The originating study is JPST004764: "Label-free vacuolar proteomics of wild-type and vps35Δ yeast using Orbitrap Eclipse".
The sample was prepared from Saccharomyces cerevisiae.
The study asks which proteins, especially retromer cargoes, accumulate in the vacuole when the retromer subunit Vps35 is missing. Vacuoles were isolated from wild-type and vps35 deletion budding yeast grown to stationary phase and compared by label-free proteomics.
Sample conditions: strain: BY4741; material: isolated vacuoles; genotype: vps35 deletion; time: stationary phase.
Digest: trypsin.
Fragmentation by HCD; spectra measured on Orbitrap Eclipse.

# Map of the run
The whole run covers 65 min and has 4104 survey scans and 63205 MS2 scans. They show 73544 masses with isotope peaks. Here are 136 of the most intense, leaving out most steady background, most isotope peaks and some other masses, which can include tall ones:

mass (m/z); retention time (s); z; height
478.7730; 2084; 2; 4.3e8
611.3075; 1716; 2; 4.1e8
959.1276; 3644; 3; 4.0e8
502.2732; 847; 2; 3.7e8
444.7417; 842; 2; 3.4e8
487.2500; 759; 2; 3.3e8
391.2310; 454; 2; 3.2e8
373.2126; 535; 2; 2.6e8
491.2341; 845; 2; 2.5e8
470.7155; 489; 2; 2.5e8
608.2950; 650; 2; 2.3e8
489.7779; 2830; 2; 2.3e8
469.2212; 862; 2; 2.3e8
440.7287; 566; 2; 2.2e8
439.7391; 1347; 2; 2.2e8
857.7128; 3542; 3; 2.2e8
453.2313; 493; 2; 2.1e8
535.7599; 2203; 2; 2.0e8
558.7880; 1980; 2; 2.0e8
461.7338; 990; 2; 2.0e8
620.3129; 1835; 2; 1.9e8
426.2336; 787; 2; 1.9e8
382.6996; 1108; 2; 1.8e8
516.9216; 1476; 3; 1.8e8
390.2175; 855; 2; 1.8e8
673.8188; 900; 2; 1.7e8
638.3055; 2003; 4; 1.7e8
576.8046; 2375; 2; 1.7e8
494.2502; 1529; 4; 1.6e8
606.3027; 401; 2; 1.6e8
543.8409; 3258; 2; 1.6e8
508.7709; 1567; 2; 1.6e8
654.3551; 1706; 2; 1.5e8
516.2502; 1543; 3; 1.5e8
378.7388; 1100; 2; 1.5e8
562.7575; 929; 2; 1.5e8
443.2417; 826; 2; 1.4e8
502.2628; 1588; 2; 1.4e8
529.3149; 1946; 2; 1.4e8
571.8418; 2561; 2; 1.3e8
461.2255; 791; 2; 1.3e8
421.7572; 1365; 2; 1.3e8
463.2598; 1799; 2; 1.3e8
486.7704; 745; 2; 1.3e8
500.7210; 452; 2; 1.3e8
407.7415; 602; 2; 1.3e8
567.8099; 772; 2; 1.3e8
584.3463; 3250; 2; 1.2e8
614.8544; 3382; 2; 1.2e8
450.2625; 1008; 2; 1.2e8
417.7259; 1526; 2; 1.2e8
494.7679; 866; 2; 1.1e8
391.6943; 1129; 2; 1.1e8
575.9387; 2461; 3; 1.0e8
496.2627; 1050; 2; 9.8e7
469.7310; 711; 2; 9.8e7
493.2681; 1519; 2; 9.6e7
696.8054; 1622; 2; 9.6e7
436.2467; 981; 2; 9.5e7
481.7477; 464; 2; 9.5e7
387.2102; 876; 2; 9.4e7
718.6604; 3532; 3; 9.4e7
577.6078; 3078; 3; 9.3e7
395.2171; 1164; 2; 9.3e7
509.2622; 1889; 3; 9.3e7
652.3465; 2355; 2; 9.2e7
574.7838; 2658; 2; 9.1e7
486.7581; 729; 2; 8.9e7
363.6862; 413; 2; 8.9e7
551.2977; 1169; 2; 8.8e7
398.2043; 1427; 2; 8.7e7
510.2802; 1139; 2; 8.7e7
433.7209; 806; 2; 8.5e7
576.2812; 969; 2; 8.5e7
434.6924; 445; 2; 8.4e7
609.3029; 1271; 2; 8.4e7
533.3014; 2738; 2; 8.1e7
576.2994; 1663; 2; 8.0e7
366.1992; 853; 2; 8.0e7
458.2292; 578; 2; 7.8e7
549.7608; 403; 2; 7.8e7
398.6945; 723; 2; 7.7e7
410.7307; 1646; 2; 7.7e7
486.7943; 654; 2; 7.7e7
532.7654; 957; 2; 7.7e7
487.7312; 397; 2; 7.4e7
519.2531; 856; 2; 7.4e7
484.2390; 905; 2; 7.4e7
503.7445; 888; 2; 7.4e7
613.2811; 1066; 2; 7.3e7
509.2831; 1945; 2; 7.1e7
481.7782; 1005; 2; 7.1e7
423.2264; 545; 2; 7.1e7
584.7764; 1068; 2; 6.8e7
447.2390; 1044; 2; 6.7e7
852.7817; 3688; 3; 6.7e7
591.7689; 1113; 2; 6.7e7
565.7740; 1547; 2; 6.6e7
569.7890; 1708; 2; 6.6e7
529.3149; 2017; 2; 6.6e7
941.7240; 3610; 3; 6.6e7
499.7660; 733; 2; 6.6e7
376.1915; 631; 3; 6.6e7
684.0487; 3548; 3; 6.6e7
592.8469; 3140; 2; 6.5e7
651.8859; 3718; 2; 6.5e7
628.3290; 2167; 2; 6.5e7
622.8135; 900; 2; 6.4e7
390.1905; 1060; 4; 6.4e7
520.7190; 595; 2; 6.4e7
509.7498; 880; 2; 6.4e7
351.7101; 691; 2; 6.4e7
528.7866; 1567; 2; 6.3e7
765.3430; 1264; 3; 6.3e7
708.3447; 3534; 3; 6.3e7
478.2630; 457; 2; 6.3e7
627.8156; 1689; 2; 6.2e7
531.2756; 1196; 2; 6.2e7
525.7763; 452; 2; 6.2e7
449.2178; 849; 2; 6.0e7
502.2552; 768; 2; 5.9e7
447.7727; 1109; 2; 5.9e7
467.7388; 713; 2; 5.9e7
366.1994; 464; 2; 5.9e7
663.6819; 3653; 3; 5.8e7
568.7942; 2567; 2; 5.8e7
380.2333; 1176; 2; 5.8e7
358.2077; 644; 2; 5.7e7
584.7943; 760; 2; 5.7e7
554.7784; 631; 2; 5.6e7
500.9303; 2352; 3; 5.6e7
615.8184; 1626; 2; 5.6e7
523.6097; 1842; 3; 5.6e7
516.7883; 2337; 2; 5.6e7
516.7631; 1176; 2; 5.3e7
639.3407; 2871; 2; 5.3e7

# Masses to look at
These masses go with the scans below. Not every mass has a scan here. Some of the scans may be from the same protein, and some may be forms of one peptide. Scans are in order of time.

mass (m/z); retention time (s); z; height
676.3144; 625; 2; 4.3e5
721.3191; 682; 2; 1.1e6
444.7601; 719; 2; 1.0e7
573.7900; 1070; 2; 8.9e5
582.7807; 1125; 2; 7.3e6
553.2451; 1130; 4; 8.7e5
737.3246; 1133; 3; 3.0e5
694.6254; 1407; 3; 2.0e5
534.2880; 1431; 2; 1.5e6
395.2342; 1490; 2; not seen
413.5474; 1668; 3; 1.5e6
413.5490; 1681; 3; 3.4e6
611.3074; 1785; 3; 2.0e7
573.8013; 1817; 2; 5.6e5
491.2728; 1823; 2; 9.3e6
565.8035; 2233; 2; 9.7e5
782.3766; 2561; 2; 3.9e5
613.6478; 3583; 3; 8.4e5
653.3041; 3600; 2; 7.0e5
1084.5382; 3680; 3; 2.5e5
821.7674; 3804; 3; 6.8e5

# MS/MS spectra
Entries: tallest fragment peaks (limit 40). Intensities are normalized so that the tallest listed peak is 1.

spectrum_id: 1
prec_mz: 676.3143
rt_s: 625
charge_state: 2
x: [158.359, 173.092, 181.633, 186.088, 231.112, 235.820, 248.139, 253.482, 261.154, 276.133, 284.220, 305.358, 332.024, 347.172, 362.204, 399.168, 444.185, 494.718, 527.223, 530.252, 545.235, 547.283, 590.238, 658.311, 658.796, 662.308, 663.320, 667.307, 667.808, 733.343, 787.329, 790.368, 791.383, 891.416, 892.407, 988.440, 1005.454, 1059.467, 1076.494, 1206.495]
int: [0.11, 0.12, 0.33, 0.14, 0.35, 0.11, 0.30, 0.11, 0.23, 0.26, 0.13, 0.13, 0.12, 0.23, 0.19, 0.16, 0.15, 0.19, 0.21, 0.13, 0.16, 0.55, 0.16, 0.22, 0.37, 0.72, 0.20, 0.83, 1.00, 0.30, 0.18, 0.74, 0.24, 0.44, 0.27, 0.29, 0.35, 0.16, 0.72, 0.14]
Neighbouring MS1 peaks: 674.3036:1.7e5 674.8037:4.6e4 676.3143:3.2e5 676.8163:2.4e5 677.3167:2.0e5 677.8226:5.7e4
Sequences that fit: {"QFANTGAN(+0.98)GQTNK": "99%"}
Source protein: Casein kinase I homolog 2 (YCK2, P23292)
Marked peaks: 186.088 int AN, 248.139 a(2), 261.154 y(2), 276.133 b(2), 347.172 b(3), 362.204 y(3), 444.185 b(4)-NH3, 494.718 y(10)-NH3++, 530.252 y(5)-NH3, 545.235 b(5)-NH3, 547.283 y(5), 662.308 y(6), 667.307 prec-H2O++, 667.808 prec-H2O++ 13C, 733.343 y(7), 787.329 b(8)-H2O, 790.368 y(8), 891.416 y(9), 988.440 y(10)-NH3, 1005.454 y(10), 1059.467 y(11)-NH3, 1076.494 y(11)

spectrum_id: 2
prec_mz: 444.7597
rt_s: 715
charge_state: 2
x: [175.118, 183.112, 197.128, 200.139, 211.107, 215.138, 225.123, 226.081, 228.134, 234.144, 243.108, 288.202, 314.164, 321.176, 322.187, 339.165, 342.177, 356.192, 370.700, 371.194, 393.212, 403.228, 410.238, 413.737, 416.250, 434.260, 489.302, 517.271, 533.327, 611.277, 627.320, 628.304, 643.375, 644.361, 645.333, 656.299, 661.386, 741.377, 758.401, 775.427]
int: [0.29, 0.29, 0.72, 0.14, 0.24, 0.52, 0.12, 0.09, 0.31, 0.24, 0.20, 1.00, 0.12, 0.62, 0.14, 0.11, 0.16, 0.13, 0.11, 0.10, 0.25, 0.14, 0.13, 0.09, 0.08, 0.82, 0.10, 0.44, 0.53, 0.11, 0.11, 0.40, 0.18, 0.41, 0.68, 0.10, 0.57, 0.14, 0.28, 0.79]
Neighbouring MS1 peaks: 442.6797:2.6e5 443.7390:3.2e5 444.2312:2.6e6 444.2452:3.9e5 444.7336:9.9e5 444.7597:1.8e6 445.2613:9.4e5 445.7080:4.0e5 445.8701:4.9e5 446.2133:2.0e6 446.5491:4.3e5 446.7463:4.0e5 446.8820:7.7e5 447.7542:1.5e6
Sequences that fit: {"LNQVLSSK": "99%"}
Source protein: Serine/threonine-protein kinase ENV7 (ENV7, Q12003)
Marked peaks: 200.139 a(2), 211.107 b(2)-NH3, 228.134 b(2), 234.144 y(2), 243.108 int NQ, 321.176 y(3), 339.165 b(3)-NH3, 342.177 int NQV, 356.192 b(3), 416.250 y(4)-H2O, 434.260 y(4), 533.327 y(5), 643.375 y(6)-H2O, 644.361 y(6)-NH3, 661.386 y(6), 758.401 y(7)-NH3, 775.427 y(7)

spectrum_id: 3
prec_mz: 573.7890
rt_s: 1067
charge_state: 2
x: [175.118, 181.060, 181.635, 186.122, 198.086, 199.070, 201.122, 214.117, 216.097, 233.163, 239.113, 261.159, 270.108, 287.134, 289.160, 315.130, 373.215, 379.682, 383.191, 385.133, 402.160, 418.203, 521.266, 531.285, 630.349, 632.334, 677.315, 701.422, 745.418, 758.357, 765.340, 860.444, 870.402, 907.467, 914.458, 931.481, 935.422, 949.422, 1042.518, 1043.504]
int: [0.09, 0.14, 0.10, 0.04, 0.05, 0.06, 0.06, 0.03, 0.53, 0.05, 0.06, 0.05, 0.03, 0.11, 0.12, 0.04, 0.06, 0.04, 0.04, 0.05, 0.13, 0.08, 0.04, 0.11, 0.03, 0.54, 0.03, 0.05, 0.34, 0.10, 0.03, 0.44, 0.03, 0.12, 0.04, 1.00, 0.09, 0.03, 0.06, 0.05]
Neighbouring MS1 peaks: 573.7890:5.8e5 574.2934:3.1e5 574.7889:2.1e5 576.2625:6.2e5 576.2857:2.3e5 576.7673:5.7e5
Sequences that fit: {"SQADITIENR": "99%"}
Source protein: Serine/threonine-protein kinase ENV7 (ENV7, Q12003)
Marked peaks: 175.118 y(1), 198.086 b(2)-H2O, 199.070 b(2)-NH3, 216.097 b(2), 270.108 b(3)-NH3, 287.134 b(3), 289.160 y(2), 315.130 int QAD, 373.215 y(6)++, 385.133 b(4)-NH3, 402.160 b(4), 418.203 y(3), 521.266 y(9)-H2O++, 531.285 y(4), 632.334 y(5), 745.418 y(6), 860.444 y(7), 914.458 y(8)-NH3, 931.481 y(8), 1042.518 y(9)-NH3

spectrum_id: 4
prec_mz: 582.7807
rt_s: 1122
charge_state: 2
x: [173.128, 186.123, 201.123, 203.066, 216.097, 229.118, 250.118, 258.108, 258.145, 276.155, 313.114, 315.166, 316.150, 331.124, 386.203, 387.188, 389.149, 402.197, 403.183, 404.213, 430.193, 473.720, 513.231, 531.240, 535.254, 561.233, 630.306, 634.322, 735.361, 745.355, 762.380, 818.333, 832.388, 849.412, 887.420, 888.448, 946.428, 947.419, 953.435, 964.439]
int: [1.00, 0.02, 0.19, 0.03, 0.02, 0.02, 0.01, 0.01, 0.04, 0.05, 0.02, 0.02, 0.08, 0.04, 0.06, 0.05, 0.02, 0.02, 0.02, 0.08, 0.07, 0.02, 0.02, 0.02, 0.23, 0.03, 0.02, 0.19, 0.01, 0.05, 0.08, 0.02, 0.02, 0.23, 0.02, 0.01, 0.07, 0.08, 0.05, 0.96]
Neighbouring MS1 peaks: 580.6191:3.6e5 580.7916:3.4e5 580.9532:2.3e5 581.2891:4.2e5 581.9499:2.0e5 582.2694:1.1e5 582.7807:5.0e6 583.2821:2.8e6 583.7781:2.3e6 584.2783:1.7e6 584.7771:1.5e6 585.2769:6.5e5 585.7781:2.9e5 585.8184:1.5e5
Sequences that fit: {"SIDSQVMQEK": "99%"}
Source protein: Serine/threonine-protein kinase ENV7 (ENV7, Q12003)
Marked peaks: 173.128 a(2), 201.123 b(2), 203.066 int DS, 216.097 int SQ, 229.118 int ID, 258.108 int QE, 258.145 y(2)-H2O, 276.155 y(2), 313.114 int DSQ-H2O, 315.166 int SQV, 316.150 b(3), 331.124 int DSQ, 386.203 y(3)-H2O, 387.188 y(3)-NH3, 389.149 int MQE, 403.183 b(4), 404.213 y(3), 430.193 int DSQV, 473.720 y(8)-H2O++, 513.231 b(5)-H2O, 531.240 b(5), 535.254 y(4), 630.306 b(6), 634.322 y(5), 745.355 y(6)-NH3, 762.380 y(6), 832.388 y(7)-NH3, 849.412 y(7), 946.428 y(8)-H2O, 947.419 y(8)-NH3, 964.439 y(8)

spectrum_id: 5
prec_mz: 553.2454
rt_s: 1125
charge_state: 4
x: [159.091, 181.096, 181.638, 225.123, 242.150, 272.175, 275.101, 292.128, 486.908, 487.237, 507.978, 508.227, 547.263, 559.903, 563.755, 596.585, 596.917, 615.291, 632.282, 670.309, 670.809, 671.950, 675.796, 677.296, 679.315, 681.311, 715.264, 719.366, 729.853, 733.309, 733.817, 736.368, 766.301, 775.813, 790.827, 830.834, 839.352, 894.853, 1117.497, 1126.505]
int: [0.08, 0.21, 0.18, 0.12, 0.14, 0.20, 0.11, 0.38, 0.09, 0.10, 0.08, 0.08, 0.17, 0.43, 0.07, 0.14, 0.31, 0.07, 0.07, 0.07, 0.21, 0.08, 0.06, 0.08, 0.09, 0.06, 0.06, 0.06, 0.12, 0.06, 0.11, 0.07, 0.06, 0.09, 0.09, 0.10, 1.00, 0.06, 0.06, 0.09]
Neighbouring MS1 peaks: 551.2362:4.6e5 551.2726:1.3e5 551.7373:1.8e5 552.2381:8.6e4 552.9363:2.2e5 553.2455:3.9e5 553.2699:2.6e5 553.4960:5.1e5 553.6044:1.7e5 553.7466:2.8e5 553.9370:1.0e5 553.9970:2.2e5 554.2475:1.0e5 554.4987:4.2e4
Sequences that fit: {"YQLQPDDSHYDEEREASK": "90%"}
Source protein: Casein kinase I homolog 2 (YCK2, P23292)
Marked peaks: 242.150 int QL, 275.101 b(2)-NH3, 292.128 b(2), 559.903 y(14)+++, 563.755 y(9)++, 632.282 y(10)++, 675.796 y(11)++, 715.264 int PDDSHY, 719.366 y(6), 733.309 y(12)++, 790.827 y(13)++, 830.834 y(14)-NH3++, 839.352 y(14)++, 1126.505 y(9)

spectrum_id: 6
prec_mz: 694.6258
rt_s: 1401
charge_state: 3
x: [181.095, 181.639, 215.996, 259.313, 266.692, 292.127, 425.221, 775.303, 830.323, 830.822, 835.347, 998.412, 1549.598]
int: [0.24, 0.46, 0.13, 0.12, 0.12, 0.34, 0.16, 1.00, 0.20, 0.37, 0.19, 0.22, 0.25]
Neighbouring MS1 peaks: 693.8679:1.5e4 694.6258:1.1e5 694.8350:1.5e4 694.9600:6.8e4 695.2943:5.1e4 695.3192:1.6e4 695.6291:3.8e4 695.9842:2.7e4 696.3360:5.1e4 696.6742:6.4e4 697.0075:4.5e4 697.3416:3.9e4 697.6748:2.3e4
Against scan 5, the neutral mass is about 128.10 Da lighter. The peaks in common include that scan's b(2). Moved by the same mass, divided by the ion's charge: scan 5's y(9) to 998.412 (y(8) here), y(14)++ to 775.303 (y(13)++ here).
Sequences that fit: {"YQLQPDDSHYDEEREAS": "90%"}
Source protein: Casein kinase I homolog 2 (YCK2, P23292)
Marked peaks: 292.127 b(2), 775.303 y(13)++, 830.323 y(14)-H2O++, 830.822 y(14)-NH3++, 835.347 y(7), 998.412 y(8), 1549.598 y(13)

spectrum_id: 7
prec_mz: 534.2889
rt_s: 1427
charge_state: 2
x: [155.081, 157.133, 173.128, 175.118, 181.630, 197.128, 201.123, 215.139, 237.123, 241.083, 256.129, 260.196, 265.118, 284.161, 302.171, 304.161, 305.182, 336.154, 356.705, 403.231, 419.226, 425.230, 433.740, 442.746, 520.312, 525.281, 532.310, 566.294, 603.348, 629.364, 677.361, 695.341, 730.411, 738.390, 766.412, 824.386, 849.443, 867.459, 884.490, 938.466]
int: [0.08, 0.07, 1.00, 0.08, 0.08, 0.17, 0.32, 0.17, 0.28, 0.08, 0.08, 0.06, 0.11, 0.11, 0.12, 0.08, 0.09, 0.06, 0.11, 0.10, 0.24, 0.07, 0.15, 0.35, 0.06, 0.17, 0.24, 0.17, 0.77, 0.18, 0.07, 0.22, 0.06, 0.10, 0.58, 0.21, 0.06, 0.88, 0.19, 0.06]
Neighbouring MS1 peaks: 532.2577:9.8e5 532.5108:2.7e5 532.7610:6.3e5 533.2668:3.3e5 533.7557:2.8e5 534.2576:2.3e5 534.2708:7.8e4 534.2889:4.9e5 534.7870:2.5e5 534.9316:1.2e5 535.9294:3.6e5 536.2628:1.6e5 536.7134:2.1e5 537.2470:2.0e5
Sequences that fit: {"SLTYAINTGK": "99%"}
Source protein: Serine/threonine-protein kinase ENV7 (ENV7, Q12003)
Marked peaks: 173.128 a(2), 197.128 int LT-H2O, 201.123 b(2), 215.139 int LT, 237.123 int TY-CO, 265.118 int TY, 284.161 b(3)-H2O, 302.171 b(3), 305.182 y(3), 336.154 int TYA, 419.226 y(4), 425.230 y(8)-H2O++, 525.281 prec-H2O++, 532.310 y(5), 603.348 y(6), 766.412 y(7), 849.443 y(8)-H2O, 867.459 y(8)

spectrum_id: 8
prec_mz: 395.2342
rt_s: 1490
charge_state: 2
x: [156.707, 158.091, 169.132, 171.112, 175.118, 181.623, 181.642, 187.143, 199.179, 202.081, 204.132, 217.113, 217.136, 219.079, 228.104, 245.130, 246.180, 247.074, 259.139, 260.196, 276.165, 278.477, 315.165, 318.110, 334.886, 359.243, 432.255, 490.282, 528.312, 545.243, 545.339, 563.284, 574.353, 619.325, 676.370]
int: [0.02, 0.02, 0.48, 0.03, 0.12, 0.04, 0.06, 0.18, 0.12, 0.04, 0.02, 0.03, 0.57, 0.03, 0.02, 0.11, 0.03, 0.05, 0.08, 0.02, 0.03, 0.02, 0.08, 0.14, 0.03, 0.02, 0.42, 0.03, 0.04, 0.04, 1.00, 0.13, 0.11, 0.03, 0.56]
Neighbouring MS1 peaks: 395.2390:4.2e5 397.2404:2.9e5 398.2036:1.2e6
Sequences that fit: {"IMLGVTR": "99%"}
Source protein: Serine/threonine-protein kinase ENV7 (ENV7, Q12003)
Marked peaks: 158.091 y(1)-NH3, 171.112 int LG, 175.118 y(1), 217.136 a(2), 245.130 b(2), 259.139 y(2)-NH3, 276.165 y(2), 432.255 y(4), 528.312 y(5)-NH3, 545.339 y(5)

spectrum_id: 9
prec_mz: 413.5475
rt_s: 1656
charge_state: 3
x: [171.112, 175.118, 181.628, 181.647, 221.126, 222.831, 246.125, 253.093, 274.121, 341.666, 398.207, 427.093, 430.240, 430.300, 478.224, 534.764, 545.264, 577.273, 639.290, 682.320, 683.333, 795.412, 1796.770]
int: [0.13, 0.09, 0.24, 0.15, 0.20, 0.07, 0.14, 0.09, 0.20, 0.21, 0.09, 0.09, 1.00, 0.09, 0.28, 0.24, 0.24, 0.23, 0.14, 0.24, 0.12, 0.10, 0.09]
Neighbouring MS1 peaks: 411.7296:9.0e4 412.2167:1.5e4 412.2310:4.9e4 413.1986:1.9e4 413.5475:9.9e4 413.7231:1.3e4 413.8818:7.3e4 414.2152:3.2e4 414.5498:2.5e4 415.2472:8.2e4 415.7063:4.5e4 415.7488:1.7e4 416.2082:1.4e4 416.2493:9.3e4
Sequences that fit: {"GLLC(+57.02)LHDPASR": "99%"}
Source protein: Serine/threonine-protein kinase ENV7 (ENV7, Q12003)
Marked peaks: 171.112 b(2), 175.118 y(1), 246.125 int LC(+57.02)-CO, 253.093 int HD, 274.121 int LC(+57.02), 341.666 y(6)++, 398.207 y(7)++, 430.240 y(4), 478.224 y(8)++, 534.764 y(9)++, 545.264 y(5), 682.320 y(6), 795.412 y(7)

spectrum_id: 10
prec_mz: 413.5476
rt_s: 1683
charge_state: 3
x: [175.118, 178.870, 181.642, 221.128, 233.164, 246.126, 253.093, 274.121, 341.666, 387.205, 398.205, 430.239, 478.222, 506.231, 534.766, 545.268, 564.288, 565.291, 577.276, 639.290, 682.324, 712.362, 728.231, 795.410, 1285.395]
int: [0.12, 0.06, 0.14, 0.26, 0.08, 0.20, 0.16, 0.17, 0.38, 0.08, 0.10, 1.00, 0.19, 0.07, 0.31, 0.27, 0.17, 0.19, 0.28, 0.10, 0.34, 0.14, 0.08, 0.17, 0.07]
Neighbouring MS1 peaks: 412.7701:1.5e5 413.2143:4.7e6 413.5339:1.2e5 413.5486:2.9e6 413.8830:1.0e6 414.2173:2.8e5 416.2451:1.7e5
Same precursor as scan 9 and at about the same time. Recurring here: that scan's y(4), y(5), y(6), y(6)++, y(7), y(7)++, y(8)++ and y(9)++.
Sequences that fit: {"GLLC(+57.02)LHDPASR": "99%"}
Source protein: Serine/threonine-protein kinase ENV7 (ENV7, Q12003)
Marked peaks: 175.118 y(1), 246.126 int LC(+57.02)-CO, 253.093 int HD, 274.121 int LC(+57.02), 341.666 y(6)++, 387.205 int LLC(+57.02), 398.205 y(7)++, 430.239 y(4), 478.222 y(8)++, 534.766 y(9)++, 545.268 y(5), 682.324 y(6), 795.410 y(7)

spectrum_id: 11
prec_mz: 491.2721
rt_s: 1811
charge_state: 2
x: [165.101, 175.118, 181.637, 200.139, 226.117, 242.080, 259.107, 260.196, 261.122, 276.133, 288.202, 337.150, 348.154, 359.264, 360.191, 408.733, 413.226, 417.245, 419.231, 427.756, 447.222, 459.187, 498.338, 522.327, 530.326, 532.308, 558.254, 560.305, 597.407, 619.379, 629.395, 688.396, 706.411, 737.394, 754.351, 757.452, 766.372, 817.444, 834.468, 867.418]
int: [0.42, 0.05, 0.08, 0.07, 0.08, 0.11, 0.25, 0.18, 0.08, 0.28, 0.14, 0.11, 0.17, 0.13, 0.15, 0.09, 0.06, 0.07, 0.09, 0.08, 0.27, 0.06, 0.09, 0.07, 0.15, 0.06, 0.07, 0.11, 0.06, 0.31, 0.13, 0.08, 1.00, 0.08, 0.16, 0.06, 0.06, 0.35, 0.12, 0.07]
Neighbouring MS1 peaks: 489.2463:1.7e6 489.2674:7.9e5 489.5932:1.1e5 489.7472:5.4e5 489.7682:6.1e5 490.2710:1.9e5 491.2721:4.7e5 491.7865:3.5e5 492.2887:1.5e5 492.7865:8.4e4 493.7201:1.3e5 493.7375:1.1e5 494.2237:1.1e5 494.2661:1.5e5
Sequences that fit: {"FQSPYVIK": "99%"}
Source protein: Serine/threonine-protein kinase ENV7 (ENV7, Q12003)
Marked peaks: 259.107 b(2)-NH3, 260.196 y(2), 261.122 int PY, 276.133 b(2), 348.154 int SPY, 359.264 y(3), 360.191 int PYV, 408.733 y(7)-H2O++, 447.222 int SPYV, 522.327 y(4), 619.379 y(5), 688.396 y(6)-H2O, 706.411 y(6), 817.444 y(7)-NH3, 834.468 y(7)

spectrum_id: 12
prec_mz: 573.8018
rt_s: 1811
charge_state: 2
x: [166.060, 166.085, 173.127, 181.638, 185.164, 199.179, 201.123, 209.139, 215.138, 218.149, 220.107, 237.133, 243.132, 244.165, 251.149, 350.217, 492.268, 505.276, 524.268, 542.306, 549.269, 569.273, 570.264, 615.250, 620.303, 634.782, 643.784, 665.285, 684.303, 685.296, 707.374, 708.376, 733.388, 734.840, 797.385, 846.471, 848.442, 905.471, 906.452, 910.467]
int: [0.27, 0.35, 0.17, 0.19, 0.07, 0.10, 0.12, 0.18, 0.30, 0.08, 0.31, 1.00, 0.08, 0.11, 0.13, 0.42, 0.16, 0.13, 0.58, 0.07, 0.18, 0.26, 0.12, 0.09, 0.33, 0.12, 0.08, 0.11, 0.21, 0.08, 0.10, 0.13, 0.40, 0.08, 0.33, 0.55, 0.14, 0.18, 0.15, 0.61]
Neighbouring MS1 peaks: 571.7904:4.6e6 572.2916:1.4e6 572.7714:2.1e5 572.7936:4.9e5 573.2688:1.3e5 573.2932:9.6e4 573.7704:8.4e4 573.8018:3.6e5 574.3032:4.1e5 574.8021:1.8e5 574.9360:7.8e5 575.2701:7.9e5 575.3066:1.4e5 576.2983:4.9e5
Sequences that fit: {"VHLIDFGM(+15.99)AK": "99%"}
Source protein: Casein kinase I homolog 2 (YCK2, P23292)
Marked peaks: 201.123 y(2)-NH3, 209.139 a(2), 218.149 y(2), 237.133 b(2), 251.149 int HL, 350.217 b(3), 492.268 y(9)-CH4SO++, 505.276 y(5)-CH4SO, 524.268 y(9)++, 569.273 y(5), 620.303 y(6)-CH4SO, 684.303 y(6), 733.388 y(7)-CH4SO, 797.385 y(7), 846.471 y(8)-CH4SO, 910.467 y(8)

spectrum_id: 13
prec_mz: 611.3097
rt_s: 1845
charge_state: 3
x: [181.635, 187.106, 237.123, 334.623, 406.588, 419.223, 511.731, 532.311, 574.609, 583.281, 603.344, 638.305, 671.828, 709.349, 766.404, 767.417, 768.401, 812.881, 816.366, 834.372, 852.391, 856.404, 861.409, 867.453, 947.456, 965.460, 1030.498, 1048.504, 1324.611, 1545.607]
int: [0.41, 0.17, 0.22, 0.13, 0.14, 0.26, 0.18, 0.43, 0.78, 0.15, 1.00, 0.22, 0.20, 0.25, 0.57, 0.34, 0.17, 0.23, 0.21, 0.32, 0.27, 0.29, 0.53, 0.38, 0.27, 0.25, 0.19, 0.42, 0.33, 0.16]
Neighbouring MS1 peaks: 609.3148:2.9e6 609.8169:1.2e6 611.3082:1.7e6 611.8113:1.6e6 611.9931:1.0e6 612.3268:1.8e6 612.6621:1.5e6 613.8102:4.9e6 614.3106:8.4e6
Against scan 7, the neutral mass is about 764.34 Da heavier. Shared peaks include that scan's y(4), y(5), y(6), y(7) and y(8). Moved by the same mass: scan 7's b(2) to 965.460 (b(9) here).
Sequences that fit: {"EEQIHGASLTYAINTGK": "90%"}
Source protein: Serine/threonine-protein kinase ENV7 (ENV7, Q12003)
Marked peaks: 187.106 y(2)-NH3, 419.223 y(4), 532.311 y(5), 603.344 y(6), 766.404 y(7), 834.372 b(8)-H2O, 852.391 b(8), 867.453 y(8), 947.456 b(9)-H2O, 965.460 b(9), 1048.504 b(10)-H2O

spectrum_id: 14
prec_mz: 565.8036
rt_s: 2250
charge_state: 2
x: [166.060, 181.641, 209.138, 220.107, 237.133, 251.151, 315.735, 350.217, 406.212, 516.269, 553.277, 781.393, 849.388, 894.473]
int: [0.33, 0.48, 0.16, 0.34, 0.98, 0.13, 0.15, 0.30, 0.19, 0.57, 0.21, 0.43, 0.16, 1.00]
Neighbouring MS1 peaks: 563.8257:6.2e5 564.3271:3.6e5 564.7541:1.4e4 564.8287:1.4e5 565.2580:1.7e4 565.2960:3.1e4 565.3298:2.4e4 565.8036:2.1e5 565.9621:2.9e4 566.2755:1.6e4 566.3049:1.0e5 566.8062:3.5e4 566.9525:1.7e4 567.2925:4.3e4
Relative to scan 12, this peptide measures about 16.00 Da lighter. Recurring here: that scan's b(2) and b(3). Shifted by that mass, divided by the ion's charge: scan 12's y(5) to 553.277, y(7) to 781.393, y(8) to 894.473, y(9)++ to 516.269.
Sequences that fit: {"VHLIDFGMAK": "99%"}
Source protein: Casein kinase I homolog 2 (YCK2, P23292)
Marked peaks: 209.138 a(2), 237.133 b(2), 251.151 int HL, 350.217 b(3), 406.212 y(4), 516.269 y(9)++, 553.277 y(5), 781.393 y(7), 894.473 y(8)

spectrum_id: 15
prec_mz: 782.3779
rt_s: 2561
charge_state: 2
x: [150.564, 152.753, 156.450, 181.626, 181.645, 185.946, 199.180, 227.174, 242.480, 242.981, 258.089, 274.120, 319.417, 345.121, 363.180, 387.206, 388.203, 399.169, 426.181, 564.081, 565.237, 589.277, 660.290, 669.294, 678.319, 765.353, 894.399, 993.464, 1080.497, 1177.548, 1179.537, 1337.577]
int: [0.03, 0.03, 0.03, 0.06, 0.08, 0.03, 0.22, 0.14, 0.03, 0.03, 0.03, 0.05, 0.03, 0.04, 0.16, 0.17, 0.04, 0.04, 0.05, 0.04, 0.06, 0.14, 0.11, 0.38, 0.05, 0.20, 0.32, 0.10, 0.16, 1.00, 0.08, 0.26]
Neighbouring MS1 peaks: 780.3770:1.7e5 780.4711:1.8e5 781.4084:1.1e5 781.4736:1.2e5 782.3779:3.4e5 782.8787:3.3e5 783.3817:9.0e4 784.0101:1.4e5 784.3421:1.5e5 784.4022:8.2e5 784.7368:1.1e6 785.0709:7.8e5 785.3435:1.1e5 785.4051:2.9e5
Sequences that fit: {"IIC(+57.02)PSVESISN(+0.98)GMR": "98%"}
Source protein: Serine/threonine-protein kinase ENV7 (ENV7, Q12003)
Marked peaks: 199.180 a(2), 227.174 b(2), 258.089 int C(+57.02)P, 274.120 int IC(+57.02), 345.121 int C(+57.02)PS, 363.180 y(3), 387.206 b(3), 565.237 y(5), 589.277 y(11)++, 660.290 y(12)-H2O++, 669.294 y(12)++, 678.319 y(6), 765.353 y(7), 894.399 y(8), 993.464 y(9), 1080.497 y(10), 1177.548 y(11), 1337.577 y(12)

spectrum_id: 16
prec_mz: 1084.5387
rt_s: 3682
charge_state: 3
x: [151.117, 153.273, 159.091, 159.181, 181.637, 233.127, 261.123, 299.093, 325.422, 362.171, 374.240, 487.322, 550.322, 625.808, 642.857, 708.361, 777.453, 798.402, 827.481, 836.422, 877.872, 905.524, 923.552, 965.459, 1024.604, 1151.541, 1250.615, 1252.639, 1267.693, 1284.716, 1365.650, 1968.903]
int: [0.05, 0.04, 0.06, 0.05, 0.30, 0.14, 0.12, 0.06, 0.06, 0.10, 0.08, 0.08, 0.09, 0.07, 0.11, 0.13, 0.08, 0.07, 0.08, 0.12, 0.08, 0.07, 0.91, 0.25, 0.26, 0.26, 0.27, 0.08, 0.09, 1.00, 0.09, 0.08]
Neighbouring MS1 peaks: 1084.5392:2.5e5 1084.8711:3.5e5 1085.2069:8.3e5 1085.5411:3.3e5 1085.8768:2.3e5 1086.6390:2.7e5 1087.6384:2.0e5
Sequences that fit: {"HQLSELQEWVNDNC(+57.02)TLPYTPPELLNLK": "90%"}
Source protein: Serine/threonine-protein kinase ENV7 (ENV7, Q12003)
Marked peaks: 159.091 imm W, 233.127 int PY-CO, 261.123 int PY, 362.171 int PYT, 374.240 y(3), 487.322 y(4), 550.322 int PPELL, 625.808 b(10)++, 642.857 y(11)++, 708.361 b(6), 836.422 b(7), 923.552 y(8), 965.459 b(8), 1024.604 y(9), 1151.541 b(9), 1250.615 b(10), 1267.693 y(11)-NH3, 1284.716 y(11)

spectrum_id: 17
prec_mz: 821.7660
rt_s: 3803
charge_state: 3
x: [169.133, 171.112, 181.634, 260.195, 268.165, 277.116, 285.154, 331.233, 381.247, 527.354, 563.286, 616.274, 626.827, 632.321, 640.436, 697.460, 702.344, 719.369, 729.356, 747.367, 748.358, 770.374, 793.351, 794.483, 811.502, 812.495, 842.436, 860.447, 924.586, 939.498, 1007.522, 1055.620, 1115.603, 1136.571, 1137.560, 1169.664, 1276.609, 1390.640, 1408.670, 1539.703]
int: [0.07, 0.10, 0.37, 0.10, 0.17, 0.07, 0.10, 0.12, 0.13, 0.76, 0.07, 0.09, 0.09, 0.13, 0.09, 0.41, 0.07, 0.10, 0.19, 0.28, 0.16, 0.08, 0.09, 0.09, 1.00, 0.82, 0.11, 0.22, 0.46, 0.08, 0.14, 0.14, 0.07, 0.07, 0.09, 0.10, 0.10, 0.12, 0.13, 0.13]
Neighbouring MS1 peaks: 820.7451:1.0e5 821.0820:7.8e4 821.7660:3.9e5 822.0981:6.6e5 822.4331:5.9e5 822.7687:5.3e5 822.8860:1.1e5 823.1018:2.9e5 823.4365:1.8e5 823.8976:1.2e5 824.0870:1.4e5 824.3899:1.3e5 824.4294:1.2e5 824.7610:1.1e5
Sequences that fit: {"IGEGSFGVLFEGTNMINGLPVAIK": "99%"}
Source protein: Casein kinase I homolog 2 (YCK2, P23292)
Marked peaks: 171.112 b(2), 260.195 y(2), 268.165 int GLP, 277.116 int FE, 285.154 int ING, 331.233 y(3), 381.247 int LPVA, 527.354 y(5), 640.436 y(6), 697.460 y(7), 719.369 a(8), 729.356 b(8)-H2O, 747.367 b(8), 794.483 y(8)-NH3, 811.502 y(8), 842.436 b(9)-H2O, 860.447 b(9), 924.586 y(9), 1007.522 b(10), 1055.620 y(10), 1136.571 b(11), 1169.664 y(11), 1276.609 b(13)-H2O, 1390.640 b(14)-H2O, 1408.670 b(14), 1539.703 b(15)

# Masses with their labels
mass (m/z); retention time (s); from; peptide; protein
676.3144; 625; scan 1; QFANTGAN(+0.98)GQTNK; YCK2
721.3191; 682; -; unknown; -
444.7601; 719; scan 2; LNQVLSSK; ENV7
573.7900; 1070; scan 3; SQADITIENR; ENV7
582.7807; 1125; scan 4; SIDSQVMQEK; ENV7
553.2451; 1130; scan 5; YQLQPDDSHYDEEREASK; YCK2
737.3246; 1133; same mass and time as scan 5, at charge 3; YQLQPDDSHYDEEREASK; YCK2
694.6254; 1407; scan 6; YQLQPDDSHYDEEREAS; YCK2
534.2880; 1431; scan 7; SLTYAINTGK; ENV7
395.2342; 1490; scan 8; IMLGVTR; ENV7
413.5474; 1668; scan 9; GLLC(+57.02)LHDPASR; ENV7
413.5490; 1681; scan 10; GLLC(+57.02)LHDPASR; ENV7
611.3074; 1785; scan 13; EEQIHGASLTYAINTGK; ENV7
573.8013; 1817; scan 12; VHLIDFGM(+15.99)AK; YCK2
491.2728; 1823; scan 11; FQSPYVIK; ENV7
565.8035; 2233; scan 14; VHLIDFGMAK; YCK2
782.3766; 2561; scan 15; IIC(+57.02)PSVESISN(+0.98)GMR; ENV7
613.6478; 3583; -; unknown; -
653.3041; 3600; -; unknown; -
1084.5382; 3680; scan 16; HQLSELQEWVNDNC(+57.02)TLPYTPPELLNLK; ENV7
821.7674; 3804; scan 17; IGEGSFGVLFEGTNMINGLPVAIK; YCK2

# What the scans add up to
- Scans 1, 5, 6, 12, 14 and 17: 5 peptides of Casein kinase I homolog 2 (YCK2, P23292). These scans cover residues 82-105, 214-223, 448-465 and 496-508 of its 546 residues.
- Scans 2, 3, 4, 7, 8, 9, 10, 11, 13, 15 and 16: 10 peptides of Serine/threonine-protein kinase ENV7 (ENV7, Q12003). These scans cover residues 71-84, 92-109, 149-166, 238-282 and 305-321 of its 364 residues.